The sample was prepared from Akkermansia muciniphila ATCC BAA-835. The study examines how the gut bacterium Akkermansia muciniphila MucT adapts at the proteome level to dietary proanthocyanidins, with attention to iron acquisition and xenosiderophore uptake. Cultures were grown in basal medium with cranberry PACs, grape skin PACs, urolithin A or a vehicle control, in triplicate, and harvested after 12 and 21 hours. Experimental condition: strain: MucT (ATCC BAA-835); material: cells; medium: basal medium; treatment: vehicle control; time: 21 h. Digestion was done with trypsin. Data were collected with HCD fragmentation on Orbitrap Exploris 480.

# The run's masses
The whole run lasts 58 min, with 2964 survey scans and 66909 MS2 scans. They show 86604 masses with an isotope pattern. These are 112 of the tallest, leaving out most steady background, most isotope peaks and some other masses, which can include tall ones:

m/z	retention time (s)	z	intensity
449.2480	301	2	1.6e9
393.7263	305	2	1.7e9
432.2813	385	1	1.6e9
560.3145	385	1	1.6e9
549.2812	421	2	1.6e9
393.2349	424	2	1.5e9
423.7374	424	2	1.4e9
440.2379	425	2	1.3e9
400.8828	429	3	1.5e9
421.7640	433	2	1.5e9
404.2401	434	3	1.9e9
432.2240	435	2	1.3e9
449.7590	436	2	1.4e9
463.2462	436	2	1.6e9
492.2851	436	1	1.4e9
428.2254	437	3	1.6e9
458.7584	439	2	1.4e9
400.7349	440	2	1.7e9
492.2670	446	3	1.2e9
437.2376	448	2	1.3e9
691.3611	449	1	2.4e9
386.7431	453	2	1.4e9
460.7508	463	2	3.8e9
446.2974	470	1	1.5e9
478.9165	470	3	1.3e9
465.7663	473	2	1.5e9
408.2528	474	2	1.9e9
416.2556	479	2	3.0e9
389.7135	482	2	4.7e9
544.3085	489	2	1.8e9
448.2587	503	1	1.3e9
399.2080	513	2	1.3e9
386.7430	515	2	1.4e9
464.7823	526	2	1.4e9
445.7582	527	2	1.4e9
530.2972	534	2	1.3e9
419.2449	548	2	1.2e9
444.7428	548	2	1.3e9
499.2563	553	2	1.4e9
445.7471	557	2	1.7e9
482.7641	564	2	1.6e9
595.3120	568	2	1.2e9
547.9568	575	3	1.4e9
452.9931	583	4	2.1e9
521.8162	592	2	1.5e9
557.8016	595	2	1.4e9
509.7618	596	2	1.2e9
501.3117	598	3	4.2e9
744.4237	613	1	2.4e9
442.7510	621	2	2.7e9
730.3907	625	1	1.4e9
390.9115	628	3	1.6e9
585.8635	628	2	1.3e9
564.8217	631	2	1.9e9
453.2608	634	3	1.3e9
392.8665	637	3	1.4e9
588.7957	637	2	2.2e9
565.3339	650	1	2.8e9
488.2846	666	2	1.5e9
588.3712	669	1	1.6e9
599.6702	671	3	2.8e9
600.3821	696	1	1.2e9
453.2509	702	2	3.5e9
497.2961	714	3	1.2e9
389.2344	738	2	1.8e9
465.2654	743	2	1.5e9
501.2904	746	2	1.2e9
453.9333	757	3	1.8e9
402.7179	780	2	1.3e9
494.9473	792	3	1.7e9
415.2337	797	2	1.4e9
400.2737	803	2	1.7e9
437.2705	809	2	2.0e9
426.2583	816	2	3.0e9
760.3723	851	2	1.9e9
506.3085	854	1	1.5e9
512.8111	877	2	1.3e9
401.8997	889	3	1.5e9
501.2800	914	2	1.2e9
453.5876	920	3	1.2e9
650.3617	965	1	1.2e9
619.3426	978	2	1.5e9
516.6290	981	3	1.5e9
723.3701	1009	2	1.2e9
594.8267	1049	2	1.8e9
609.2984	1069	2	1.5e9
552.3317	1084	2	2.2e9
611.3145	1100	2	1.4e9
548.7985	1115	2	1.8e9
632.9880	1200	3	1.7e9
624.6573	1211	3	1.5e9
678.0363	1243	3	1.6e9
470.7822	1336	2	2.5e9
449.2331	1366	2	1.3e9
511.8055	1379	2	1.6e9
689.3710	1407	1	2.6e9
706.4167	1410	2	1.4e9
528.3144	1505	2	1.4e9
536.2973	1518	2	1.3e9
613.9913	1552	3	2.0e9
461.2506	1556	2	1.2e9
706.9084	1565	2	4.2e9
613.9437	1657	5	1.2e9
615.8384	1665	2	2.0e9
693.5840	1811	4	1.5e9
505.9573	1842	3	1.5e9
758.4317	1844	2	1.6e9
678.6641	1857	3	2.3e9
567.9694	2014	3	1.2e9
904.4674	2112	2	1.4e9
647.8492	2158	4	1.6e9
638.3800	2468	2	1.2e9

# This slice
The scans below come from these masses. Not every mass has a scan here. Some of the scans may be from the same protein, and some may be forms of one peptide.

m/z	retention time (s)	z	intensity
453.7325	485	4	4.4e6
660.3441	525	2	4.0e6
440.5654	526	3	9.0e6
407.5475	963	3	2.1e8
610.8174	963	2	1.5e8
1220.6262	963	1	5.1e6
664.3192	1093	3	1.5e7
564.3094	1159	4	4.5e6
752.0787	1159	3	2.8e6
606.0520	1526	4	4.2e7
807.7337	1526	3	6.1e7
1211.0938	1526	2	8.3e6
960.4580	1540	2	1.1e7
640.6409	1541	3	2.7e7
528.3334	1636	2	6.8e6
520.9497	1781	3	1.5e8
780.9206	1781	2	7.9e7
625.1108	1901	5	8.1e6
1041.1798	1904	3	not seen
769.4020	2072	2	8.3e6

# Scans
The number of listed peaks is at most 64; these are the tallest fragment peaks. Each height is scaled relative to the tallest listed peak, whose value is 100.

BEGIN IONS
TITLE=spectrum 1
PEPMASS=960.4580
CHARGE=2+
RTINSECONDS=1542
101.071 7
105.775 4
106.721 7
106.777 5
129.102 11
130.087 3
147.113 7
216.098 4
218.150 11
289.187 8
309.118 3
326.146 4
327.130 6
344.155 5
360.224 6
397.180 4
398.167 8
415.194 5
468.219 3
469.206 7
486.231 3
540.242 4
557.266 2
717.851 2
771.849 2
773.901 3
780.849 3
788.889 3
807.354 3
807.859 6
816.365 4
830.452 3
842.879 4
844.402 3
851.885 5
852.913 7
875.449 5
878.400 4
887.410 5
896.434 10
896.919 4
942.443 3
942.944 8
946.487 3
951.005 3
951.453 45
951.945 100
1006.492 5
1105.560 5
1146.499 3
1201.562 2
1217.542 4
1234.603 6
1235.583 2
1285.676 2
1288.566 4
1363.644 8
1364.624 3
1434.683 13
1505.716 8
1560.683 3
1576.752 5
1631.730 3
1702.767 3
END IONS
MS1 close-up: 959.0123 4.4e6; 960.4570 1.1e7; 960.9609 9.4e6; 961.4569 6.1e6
Assigned peaks: a1 (101.071); y1-H2O (129.102); y1-NH3 (130.087); y1 (147.113); b2 (216.098); y2 (218.150); y3 (289.187); b3-H2O (326.146); b3-NH3 (327.130); b3 (344.155); y4 (360.224); b4-H2O (397.180); b4-NH3 (398.167); b4 (415.194); b5-H2O (468.219); b5-NH3 (469.206); b5 (486.231); b6-NH3 (540.242); b6 (557.266); y13 2+ (717.851); b14-H2O 2+ (771.849); b14 2+ (780.849); y15 2+ (788.889); b15-H2O 2+ (807.354); b15-NH3 2+ (807.859); b15 2+ (816.365); b16-H2O 2+ (842.879); y16-NH3 2+ (844.402); b16 2+ (851.885); y16 2+ (852.913); y8 (875.449); b17-H2O 2+ (878.400); b17 2+ (887.410); y17 2+ (896.434); parent-H2O 2+ (951.453); parent-NH3 2+ (951.945); y9 (1006.492); y10 (1105.560); b11 (1201.562); y11 (1234.603); y12 (1363.644); y13 (1434.683); y14 (1505.716); b14 (1560.683); y15 (1576.752); b15 (1631.730); b16 (1702.767)
Assignment: QSQAAAEEVMRQCQAAAK
Certainty: confident

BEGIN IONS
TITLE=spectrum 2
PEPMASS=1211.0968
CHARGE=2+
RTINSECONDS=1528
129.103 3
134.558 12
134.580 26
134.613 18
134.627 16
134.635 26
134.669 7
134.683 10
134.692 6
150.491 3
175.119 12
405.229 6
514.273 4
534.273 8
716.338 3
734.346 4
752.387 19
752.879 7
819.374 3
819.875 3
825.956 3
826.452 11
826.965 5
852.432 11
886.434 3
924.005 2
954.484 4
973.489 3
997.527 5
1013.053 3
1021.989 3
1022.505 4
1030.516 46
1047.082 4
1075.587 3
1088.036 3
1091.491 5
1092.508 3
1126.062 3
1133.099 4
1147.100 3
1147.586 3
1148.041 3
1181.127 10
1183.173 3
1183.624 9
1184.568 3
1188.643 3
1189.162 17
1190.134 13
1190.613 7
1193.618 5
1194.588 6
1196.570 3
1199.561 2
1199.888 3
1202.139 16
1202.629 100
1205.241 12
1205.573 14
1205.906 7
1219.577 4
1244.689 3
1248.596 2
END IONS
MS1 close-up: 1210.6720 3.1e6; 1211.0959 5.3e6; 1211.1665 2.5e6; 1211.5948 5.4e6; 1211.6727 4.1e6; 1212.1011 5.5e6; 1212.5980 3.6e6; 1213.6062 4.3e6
Assigned peaks: y1 (175.119); y3 (405.229); y4 (534.273); y6-H2O (716.338); y6 (734.346); y13 2+ (752.387); y15 2+ (852.432); y18-NH3 2+ (1021.989); y18 2+ (1030.516); y19 2+ (1088.036); b10 (1202.629); y11 (1219.577)
Assignment: VFDVQEAEKRQSQAAAEEVMR
Certainty: probable

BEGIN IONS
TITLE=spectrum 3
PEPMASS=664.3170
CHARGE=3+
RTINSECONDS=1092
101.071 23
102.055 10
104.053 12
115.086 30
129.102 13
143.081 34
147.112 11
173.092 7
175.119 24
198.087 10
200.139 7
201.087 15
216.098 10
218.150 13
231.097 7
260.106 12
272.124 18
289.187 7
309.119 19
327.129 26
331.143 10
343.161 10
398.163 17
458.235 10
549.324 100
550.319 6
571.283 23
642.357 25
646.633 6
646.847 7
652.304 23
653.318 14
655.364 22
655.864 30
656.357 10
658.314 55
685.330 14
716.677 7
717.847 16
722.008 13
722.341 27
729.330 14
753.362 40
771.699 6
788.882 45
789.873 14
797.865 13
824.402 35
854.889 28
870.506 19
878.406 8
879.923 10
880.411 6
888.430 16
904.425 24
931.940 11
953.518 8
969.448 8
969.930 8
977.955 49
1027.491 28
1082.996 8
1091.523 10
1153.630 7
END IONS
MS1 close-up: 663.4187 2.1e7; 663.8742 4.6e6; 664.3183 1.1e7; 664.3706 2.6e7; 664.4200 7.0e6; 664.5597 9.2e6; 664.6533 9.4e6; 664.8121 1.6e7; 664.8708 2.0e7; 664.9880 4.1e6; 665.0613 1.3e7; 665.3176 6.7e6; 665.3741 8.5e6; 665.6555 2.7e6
Relative to scan 1, the neutral mass is about 71.03 Da heavier. Shared peaks include scan 1's b2, y1, y2 and y3. Moved by the same mass, divided by the ion's charge: that scan's y13 2+ to 753.362, y15 2+ to 824.402, y16 2+ to 888.430, y17 2+ to 931.940.
Assigned peaks: a1 (101.071); imm. E (102.055); imm. M (104.053); y1-H2O (129.102); y1 (147.112); b2-H2O (198.087); y2-H2O (200.139); b2 (216.098); y2 (218.150); int AAE (272.124); y3 (289.187); b3-NH3 (327.129); int AAAE (343.161); b4-NH3 (398.163); y11 2+ (653.318); parent-H2O 3+ (658.314); y12 2+ (717.847); y13 2+ (753.362); y14 2+ (788.882); y15 2+ (824.402); b16-H2O 2+ (878.406); y16-NH3 2+ (879.923); y16 2+ (888.430); y17 2+ (931.940)
Assignment: QSQAAAEEVMRQC[+71.0371]QAAAK
Certainty: likely

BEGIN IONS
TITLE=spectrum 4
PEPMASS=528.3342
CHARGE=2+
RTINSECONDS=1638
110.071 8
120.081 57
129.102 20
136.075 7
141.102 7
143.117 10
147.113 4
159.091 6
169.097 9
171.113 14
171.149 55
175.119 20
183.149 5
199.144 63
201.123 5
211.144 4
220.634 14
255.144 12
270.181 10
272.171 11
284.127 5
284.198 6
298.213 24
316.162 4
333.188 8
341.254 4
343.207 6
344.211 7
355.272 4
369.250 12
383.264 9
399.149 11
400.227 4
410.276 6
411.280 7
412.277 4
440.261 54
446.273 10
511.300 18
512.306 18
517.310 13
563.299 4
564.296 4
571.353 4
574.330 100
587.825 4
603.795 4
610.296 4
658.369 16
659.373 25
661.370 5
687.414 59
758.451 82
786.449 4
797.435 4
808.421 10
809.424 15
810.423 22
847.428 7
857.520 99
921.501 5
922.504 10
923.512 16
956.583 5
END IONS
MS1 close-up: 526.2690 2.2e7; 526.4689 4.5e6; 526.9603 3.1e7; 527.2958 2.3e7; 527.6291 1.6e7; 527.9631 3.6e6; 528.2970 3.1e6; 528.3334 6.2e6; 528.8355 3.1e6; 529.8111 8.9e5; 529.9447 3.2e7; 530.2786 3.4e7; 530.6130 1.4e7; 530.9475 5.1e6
Assigned peaks: int VA-CO (143.117); int VA (171.113); a2 (171.149); y1 (175.119); b2 (199.144); int IS (201.123); int VVA (270.181); int VAL (284.198); b3 (298.213); y3-NH3 (316.162); y3 (333.188); a4 (341.254); y7 2+ (344.211); b4 (369.250); int VVAL (383.264); y4 (446.273); y5 (517.310); y6 (574.330); y7 (687.414); y8 (758.451); y9 (857.520); y10 (956.583)
Assignment: VVVALGAISAR
Certainty: confident
Looks chimeric with: KAPLPADDLFAPAPR (3+, m/z 526.96): y2 (272.171); y3 (343.207); b4 (410.276); y4 (440.261); y5 (511.300); y6 (658.369); b8 (808.421); b9 (921.501)

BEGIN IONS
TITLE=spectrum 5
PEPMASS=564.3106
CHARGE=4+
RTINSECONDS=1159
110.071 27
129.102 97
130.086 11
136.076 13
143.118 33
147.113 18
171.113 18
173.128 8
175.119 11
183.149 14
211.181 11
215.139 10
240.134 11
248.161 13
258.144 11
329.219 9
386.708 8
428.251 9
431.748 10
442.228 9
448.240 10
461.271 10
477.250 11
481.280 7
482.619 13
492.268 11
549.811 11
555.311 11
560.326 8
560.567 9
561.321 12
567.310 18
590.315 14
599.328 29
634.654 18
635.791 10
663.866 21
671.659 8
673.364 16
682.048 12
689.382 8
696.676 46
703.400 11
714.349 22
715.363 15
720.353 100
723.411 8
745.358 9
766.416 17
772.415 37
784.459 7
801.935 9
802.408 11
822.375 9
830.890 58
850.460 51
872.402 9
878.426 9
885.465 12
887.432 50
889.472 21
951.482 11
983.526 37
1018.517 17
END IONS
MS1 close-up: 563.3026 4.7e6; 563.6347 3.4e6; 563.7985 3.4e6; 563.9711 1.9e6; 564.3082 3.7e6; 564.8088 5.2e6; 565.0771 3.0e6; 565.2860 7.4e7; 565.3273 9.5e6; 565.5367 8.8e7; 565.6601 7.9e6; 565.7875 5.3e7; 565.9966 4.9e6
Assigned peaks: y1-H2O (129.102); y1-NH3 (130.086); imm. Y (136.076); y1 (147.113); a2 (173.128); b3-H2O (240.134); b3 (258.144); b5 (442.228); y9 2+ (492.268); b6 (555.311); y16 3+ (567.310); y12 2+ (673.364); b8 (723.411); y14 2+ (766.416); y15 2+ (801.935); y16 2+ (850.460); y9 (983.526)
Assignment: ISGSPLPASVYAKPAANETRPK
Certainty: probable
Looks chimeric with: VAGEKLGNGNYHEWIEGKEK (4+, m/z 565.29): b2 (171.113); y4 (461.271); y5 (590.315); y6 (703.400); y7 (889.472); y8 (1018.517)

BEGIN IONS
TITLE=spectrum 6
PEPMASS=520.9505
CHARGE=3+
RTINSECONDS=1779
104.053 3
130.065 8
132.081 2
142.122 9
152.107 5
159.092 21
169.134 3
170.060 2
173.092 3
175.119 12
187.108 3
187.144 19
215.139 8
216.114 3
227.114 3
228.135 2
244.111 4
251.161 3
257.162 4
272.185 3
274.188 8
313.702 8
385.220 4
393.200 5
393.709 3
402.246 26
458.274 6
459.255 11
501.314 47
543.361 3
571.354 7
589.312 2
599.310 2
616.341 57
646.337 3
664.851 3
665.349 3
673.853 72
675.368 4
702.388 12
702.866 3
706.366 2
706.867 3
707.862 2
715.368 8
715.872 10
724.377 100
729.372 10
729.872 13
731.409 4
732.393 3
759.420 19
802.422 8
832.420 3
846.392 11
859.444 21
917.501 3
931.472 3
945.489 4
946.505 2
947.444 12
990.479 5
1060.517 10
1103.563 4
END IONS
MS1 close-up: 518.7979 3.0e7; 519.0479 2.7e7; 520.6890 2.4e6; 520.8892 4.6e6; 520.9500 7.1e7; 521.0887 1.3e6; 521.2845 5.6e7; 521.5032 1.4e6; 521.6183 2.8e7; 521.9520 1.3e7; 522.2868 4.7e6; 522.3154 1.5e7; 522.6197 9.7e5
Assigned peaks: imm. M (104.053); imm. W (159.092); y1 (175.119); a2 (187.144); b2 (215.139); int VQ (228.135); y4 2+ (251.161); y2-NH3 (257.162); y2 (274.188); y3-NH3 (385.220); y6-NH3 2+ (393.200); y3 (402.246); b4 (458.274); y4 (501.314); a5 (543.361); b5 (571.354); y5-NH3 (599.310); y5 (616.341); y11-H2O 2+ (664.851); y11-NH3 2+ (665.349); y11 2+ (673.853); b6 (702.388); y12-H2O 2+ (715.368); y12-NH3 2+ (715.872); y12 2+ (724.377); b7 (759.420); y6 (802.422); y7 (859.444); a8 (917.501); b8 (945.489); y8 (990.479); b9 (1060.517); y9 (1103.563)
Assignment: LTSRLMGWDVQVR
Certainty: confident

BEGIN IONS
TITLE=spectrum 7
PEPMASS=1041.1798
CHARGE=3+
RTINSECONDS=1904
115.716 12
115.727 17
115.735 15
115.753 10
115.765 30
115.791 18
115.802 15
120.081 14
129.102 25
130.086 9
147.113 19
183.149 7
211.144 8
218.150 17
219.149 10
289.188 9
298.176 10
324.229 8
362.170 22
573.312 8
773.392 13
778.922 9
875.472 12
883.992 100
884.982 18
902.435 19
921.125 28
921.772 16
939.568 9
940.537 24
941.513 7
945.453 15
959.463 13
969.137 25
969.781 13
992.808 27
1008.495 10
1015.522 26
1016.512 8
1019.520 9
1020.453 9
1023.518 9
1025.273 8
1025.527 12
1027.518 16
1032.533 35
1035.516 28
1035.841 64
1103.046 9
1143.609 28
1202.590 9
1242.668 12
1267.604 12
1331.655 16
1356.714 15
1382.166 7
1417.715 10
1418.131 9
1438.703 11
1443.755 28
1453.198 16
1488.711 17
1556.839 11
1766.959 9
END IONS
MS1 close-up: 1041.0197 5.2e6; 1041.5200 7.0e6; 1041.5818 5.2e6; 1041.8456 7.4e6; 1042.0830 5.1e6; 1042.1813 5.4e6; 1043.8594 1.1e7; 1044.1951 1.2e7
Against scan 1, this peptide measures about 1201.62 Da heavier. Shared peaks include scan 1's y1, y2 and y3. Shifted by that mass: scan 1's b2 to 1417.715 (b12 here).
Assigned peaks: imm. F (120.081); y1-H2O (129.102); y1-NH3 (130.086); y1 (147.113); y2 (218.150); a2 (219.149); y3 (289.188); b3 (362.170); b13 2+ (773.392); parent-NH3 3+ (1035.516); parent-NH3 3+ 13C (1035.841); y22 2+ (1202.590); b12 (1417.715); y14-NH3 (1488.711)
Assignment: VFDVQEAEKRQSQAAAEEVMRQCQAAAK
Certainty: probable

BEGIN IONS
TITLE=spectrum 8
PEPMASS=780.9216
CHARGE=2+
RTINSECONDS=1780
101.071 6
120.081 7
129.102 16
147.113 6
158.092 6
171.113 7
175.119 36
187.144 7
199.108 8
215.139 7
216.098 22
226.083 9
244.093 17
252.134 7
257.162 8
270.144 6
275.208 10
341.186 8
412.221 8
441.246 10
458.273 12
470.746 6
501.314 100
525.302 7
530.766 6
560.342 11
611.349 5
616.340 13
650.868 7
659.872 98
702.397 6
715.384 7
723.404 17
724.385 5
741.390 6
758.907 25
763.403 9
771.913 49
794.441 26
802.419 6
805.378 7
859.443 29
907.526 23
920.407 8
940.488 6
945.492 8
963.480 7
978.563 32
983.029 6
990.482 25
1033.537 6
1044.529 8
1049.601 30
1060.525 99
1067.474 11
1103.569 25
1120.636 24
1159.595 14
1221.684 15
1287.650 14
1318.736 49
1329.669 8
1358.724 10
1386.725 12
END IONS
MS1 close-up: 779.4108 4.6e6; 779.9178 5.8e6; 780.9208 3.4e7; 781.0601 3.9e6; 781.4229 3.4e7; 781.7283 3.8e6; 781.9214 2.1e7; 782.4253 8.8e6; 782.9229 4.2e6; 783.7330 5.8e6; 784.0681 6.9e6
The same neutral mass as scan 6, in a different charge state and at about the same time. The peaks in common include scan 6's y1, y4, y5, y6, y7, y8, y9 and y12 2+.
Assigned peaks: imm. Q (101.071); y1-NH3 (158.092); y1 (175.119); a2 (187.144); b2 (215.139); y2-NH3 (257.162); b4-NH3 (441.246); b4 (458.273); y4 (501.314); b9 2+ (530.766); y5 (616.340); b6 (702.397); y12 2+ (724.385); parent-H2O 2+ (771.913); y6 (802.419); y7 (859.443); b8 (945.492); y8 (990.482); b9 (1060.525); y9 (1103.569); b10 (1159.595); b11 (1287.650); y11-NH3 (1329.669); a12 (1358.724); b12 (1386.725)
Assignment: LTSRLMGWDVQVR
Certainty: confident

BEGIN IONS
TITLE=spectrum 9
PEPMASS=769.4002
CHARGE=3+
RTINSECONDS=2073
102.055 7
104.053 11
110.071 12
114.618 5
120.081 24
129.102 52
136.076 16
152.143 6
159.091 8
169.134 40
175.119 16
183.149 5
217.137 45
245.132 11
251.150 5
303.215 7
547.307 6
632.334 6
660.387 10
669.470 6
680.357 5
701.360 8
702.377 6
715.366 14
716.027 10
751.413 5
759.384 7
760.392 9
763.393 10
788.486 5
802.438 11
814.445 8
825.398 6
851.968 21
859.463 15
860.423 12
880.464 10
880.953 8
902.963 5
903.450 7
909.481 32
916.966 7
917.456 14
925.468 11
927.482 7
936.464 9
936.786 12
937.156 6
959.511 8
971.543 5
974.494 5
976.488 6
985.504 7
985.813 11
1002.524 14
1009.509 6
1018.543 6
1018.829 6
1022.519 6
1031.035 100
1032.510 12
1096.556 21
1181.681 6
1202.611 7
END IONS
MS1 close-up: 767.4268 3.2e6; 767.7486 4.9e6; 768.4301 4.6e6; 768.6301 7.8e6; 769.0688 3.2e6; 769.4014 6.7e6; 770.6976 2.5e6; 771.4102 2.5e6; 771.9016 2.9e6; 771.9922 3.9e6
Assigned peaks: imm. E (102.055); imm. M (104.053); imm. F (120.081); imm. W (159.091); y1 (175.119); a2 (217.137); b2 (245.132); y2 (303.215); y5 (632.334); y11-NH3 2+ (680.357); y6 (760.392); parent-NH3 3+ (763.393); y13 2+ (802.438); y14 2+ (851.968); y7 (859.463); y15 2+ (909.481); y8 (974.494); y16 2+ (1002.524); y17-NH3 2+ (1022.519); y17 2+ (1031.035); y18 2+ (1096.556); y10-H2O (1202.611)
Assignment: LMGWDVQVRVFDVQEAEKR picked at isotope +1
Certainty: confident

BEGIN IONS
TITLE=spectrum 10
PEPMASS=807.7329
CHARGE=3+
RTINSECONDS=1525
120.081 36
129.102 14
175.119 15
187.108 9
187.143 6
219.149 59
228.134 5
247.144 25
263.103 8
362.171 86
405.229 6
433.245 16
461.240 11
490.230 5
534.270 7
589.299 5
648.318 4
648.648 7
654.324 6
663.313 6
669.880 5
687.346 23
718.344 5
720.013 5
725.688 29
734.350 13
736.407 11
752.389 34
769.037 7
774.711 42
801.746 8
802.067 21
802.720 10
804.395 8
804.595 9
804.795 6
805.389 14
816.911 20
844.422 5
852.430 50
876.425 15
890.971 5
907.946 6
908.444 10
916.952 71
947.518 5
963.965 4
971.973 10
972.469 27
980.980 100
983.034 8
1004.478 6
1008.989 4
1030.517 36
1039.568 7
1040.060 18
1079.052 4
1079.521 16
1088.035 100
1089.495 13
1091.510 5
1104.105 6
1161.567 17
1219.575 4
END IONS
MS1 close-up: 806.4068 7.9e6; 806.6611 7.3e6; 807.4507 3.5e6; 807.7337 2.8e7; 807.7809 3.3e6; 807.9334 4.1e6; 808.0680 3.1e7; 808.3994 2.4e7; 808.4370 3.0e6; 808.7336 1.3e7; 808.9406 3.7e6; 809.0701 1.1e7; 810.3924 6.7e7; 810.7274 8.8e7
The same neutral mass as scan 2, at another charge and at about the same time. Recurring here: that scan's y3, y4, y6, y11, y13 2+, y15 2+, y18 2+ and y19 2+.
Assigned peaks: imm. F (120.081); y1 (175.119); a2 (219.149); int VQ (228.134); b2 (247.144); int FD (263.103); b3 (362.171); y3 (405.229); a4 (433.245); b4 (461.240); int FDVQ (490.230); y4 (534.270); b5 (589.299); y5 (663.313); y18 3+ (687.346); b6 (718.344); y19 3+ (725.688); y6 (734.350); y13 2+ (752.389); y20 3+ (774.711); y7 (805.389); y14 2+ (816.911); b15 2+ (844.422); y15 2+ (852.430); y8 (876.425); y16-H2O 2+ (907.946); y16-NH3 2+ (908.444); y16 2+ (916.952); y17-H2O 2+ (971.973); y17-NH3 2+ (972.469); y17 2+ (980.980); y9 (1004.478); b18 2+ (1008.989); y18 2+ (1030.517); y19-NH3 2+ (1079.521); y19 2+ (1088.035); y10 (1091.510); y20 2+ (1161.567); y11 (1219.575)
Assignment: VFDVQEAEKRQSQAAAEEVMR
Certainty: confident

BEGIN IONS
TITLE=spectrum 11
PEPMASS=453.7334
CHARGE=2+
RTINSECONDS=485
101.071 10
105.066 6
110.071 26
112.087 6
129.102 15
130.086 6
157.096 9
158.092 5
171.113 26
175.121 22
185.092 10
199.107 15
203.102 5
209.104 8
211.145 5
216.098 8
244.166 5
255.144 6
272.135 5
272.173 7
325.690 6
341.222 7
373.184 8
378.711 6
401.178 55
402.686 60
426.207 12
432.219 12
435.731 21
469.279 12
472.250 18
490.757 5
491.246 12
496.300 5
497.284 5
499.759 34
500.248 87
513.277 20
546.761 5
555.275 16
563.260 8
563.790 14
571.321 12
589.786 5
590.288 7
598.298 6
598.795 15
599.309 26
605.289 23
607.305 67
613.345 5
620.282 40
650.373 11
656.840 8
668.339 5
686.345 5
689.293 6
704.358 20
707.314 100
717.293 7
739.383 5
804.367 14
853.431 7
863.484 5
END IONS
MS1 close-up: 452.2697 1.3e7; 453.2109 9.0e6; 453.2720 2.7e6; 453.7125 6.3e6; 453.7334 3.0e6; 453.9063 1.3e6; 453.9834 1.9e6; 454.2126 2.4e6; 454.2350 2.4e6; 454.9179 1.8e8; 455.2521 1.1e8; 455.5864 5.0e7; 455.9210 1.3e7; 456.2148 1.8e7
Assigned peaks: imm. R-NH3 (112.087); y1-NH3 (158.092); y1 (175.121); b2-H2O (185.092); b2 (203.102); y5 (605.289); y6-H2O (686.345); y6 (704.358)
Assignment: TTVTEEAR
Certainty: probable
Looks chimeric with: TPSGMQER (2+, m/z 453.21): b2 (199.107); y3 (432.219); y4 (563.260); y5 (620.282); y6 (707.314); y7 (804.367)

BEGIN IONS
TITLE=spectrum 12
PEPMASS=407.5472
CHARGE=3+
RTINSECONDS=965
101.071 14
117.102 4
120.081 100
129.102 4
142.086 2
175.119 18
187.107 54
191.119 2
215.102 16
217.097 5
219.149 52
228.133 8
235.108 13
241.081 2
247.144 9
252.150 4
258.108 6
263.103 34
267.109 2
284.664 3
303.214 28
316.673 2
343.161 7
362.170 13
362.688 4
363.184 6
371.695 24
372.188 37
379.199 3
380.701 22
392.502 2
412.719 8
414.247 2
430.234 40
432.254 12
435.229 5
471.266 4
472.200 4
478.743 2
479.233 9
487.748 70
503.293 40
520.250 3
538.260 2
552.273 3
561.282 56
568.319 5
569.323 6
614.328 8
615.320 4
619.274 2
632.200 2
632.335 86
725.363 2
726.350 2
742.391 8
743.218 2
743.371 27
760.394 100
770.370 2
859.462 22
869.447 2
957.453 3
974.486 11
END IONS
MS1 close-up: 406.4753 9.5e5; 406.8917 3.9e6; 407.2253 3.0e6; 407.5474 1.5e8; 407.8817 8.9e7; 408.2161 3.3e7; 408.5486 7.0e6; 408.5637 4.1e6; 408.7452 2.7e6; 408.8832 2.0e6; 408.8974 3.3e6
Compared with scan 10, the neutral mass is about 1200.56 Da lighter. Recurring here: that scan's b2, b3 and y1. Shifted by that mass, divided by the ion's charge: scan 10's y15 2+ to 252.150 (y4 2+ here), y16 2+ to 316.673 (y5 2+ here), y17 2+ to 380.701 (y6 2+ here), y18 2+ to 430.234 (y7 2+ here), y19 2+ to 487.748 (y8 2+ here).
Assigned peaks: imm. Q (101.071); imm. F (120.081); y1 (175.119); int DV-CO (187.107); int DV (215.102); a2 (219.149); int VQ (228.133); int FD-CO (235.108); b2 (247.144); y4 2+ (252.150); int QE (258.108); int FD (263.103); y2 (303.214); y5 2+ (316.673); int DVQ (343.161); b3 (362.170); y6-H2O 2+ (371.695); y6-NH3 2+ (372.188); y6 2+ (380.701); y3-H2O (414.247); y7 2+ (430.234); y3 (432.254); int DVQE (472.200); y8-H2O 2+ (478.743); y8-NH3 2+ (479.233); y8 2+ (487.748); y4 (503.293); y9-H2O 2+ (552.273); y9 2+ (561.282); y5-H2O (614.328); y5 (632.335); y6-NH3 (743.371); y6 (760.394); y7 (859.462); y8-NH3 (957.453); y8 (974.486)
Assignment: VFDVQEAEKR
Certainty: confident

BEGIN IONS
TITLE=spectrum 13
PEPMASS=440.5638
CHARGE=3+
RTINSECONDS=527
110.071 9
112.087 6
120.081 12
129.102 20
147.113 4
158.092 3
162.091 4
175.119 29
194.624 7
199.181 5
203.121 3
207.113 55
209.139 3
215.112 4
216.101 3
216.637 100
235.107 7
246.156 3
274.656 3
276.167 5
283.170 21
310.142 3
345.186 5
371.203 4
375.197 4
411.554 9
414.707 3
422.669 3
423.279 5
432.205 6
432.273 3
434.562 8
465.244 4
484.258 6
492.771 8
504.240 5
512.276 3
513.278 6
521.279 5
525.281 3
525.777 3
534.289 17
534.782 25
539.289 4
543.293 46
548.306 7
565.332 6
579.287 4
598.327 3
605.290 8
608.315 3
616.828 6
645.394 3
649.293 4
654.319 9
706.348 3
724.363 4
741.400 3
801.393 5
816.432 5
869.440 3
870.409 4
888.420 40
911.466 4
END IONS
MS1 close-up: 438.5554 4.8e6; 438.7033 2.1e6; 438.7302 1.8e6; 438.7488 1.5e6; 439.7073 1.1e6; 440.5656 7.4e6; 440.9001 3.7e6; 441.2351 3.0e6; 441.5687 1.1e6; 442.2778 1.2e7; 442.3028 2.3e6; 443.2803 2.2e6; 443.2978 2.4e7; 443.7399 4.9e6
Assigned peaks: imm. R-NH3 (112.087); a2 (129.102); y1-NH3 (158.092); y1 (175.119); y2 (246.156); y3 (375.197); parent-H2O 3+ (434.562); y4 (504.240); y5 (605.290)
Assignment: GVEKTTVTEEAR
Certainty: probable

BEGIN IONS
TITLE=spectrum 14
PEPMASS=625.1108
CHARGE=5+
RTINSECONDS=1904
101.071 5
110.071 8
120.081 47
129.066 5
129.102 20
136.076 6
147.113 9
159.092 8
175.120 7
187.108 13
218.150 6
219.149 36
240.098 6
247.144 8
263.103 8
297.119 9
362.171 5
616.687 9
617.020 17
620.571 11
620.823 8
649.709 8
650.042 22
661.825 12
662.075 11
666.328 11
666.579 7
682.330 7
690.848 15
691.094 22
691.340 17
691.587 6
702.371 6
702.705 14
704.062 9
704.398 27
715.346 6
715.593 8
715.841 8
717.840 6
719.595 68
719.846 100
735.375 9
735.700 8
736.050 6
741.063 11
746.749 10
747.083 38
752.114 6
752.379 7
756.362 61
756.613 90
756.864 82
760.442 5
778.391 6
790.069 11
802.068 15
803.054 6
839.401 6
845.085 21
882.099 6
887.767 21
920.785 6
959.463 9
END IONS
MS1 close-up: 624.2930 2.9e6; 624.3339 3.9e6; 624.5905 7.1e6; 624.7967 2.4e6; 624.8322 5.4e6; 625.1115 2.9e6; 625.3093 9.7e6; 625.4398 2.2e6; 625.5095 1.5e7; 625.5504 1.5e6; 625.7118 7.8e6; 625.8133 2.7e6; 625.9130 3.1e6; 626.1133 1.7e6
Same neutral mass as scan 7, in a different charge state and at about the same time. The peaks in common include scan 7's b3, y1 and y2.
Assigned peaks: imm. Q (101.071); imm. F (120.081); y1-H2O (129.102); y1 (147.113); y2 (218.150); a2 (219.149); b2 (247.144); b3 (362.171); y12 2+ (682.330); y13 2+ (717.840); y20 3+ (735.375); y21 3+ (778.391); y22 3+ (802.068); y23 3+ (845.085); y24 3+ (887.767); y25 3+ (920.785)
Assignment: VFDVQEAEKRQSQAAAEEVMRQCQAAAK
Certainty: probable

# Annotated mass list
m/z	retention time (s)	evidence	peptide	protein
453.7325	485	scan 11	TTVTEEAR	Type-4 uracil-DNA glycosylase (B2UP19)
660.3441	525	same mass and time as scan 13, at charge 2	GVEKTTVTEEAR	Type-4 uracil-DNA glycosylase (B2UP19)
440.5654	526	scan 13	GVEKTTVTEEAR	Type-4 uracil-DNA glycosylase (B2UP19)
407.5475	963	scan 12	VFDVQEAEKR	nusA
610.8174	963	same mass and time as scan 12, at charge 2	VFDVQEAEKR	nusA
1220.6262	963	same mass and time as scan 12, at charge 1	VFDVQEAEKR	nusA
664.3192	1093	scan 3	QSQAAAEEVMRQC[+71.0371]QAAAK (uncertain)	nusA, if the peptide is right
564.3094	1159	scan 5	ISGSPLPASVYAKPAANETRPK	Type-4 uracil-DNA glycosylase (B2UP19)
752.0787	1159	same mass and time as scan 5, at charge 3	ISGSPLPASVYAKPAANETRPK	Type-4 uracil-DNA glycosylase (B2UP19)
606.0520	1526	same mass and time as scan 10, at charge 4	VFDVQEAEKRQSQAAAEEVMR	nusA
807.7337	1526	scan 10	VFDVQEAEKRQSQAAAEEVMR	nusA
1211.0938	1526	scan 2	VFDVQEAEKRQSQAAAEEVMR	nusA
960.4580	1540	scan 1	QSQAAAEEVMRQCQAAAK	nusA
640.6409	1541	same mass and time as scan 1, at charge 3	QSQAAAEEVMRQCQAAAK	nusA
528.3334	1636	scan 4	VVVALGAISAR	Type-4 uracil-DNA glycosylase (B2UP19)
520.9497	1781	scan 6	LTSRLMGWDVQVR	nusA
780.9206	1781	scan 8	LTSRLMGWDVQVR	nusA
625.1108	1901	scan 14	VFDVQEAEKRQSQAAAEEVMRQCQAAAK	nusA
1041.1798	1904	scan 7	VFDVQEAEKRQSQAAAEEVMRQCQAAAK	nusA
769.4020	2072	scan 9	LMGWDVQVRVFDVQEAEKR picked at isotope +1	nusA

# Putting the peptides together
- Scans 1, 2, 6, 7, 8, 9, 10, 12 and 14: 6 peptides of Transcription termination/antitermination protein NusA (nusA, B2UQQ4). These scans cover residues 332-372 of its 431 residues. Scan 3 may belong here too.
- Scans 4, 5, 11 and 13: 4 peptides of Type-4 uracil-DNA glycosylase (Amuc_0551, B2UP19). These scans cover residues 21-32, 45-66 and 241-251 of its 324 residues.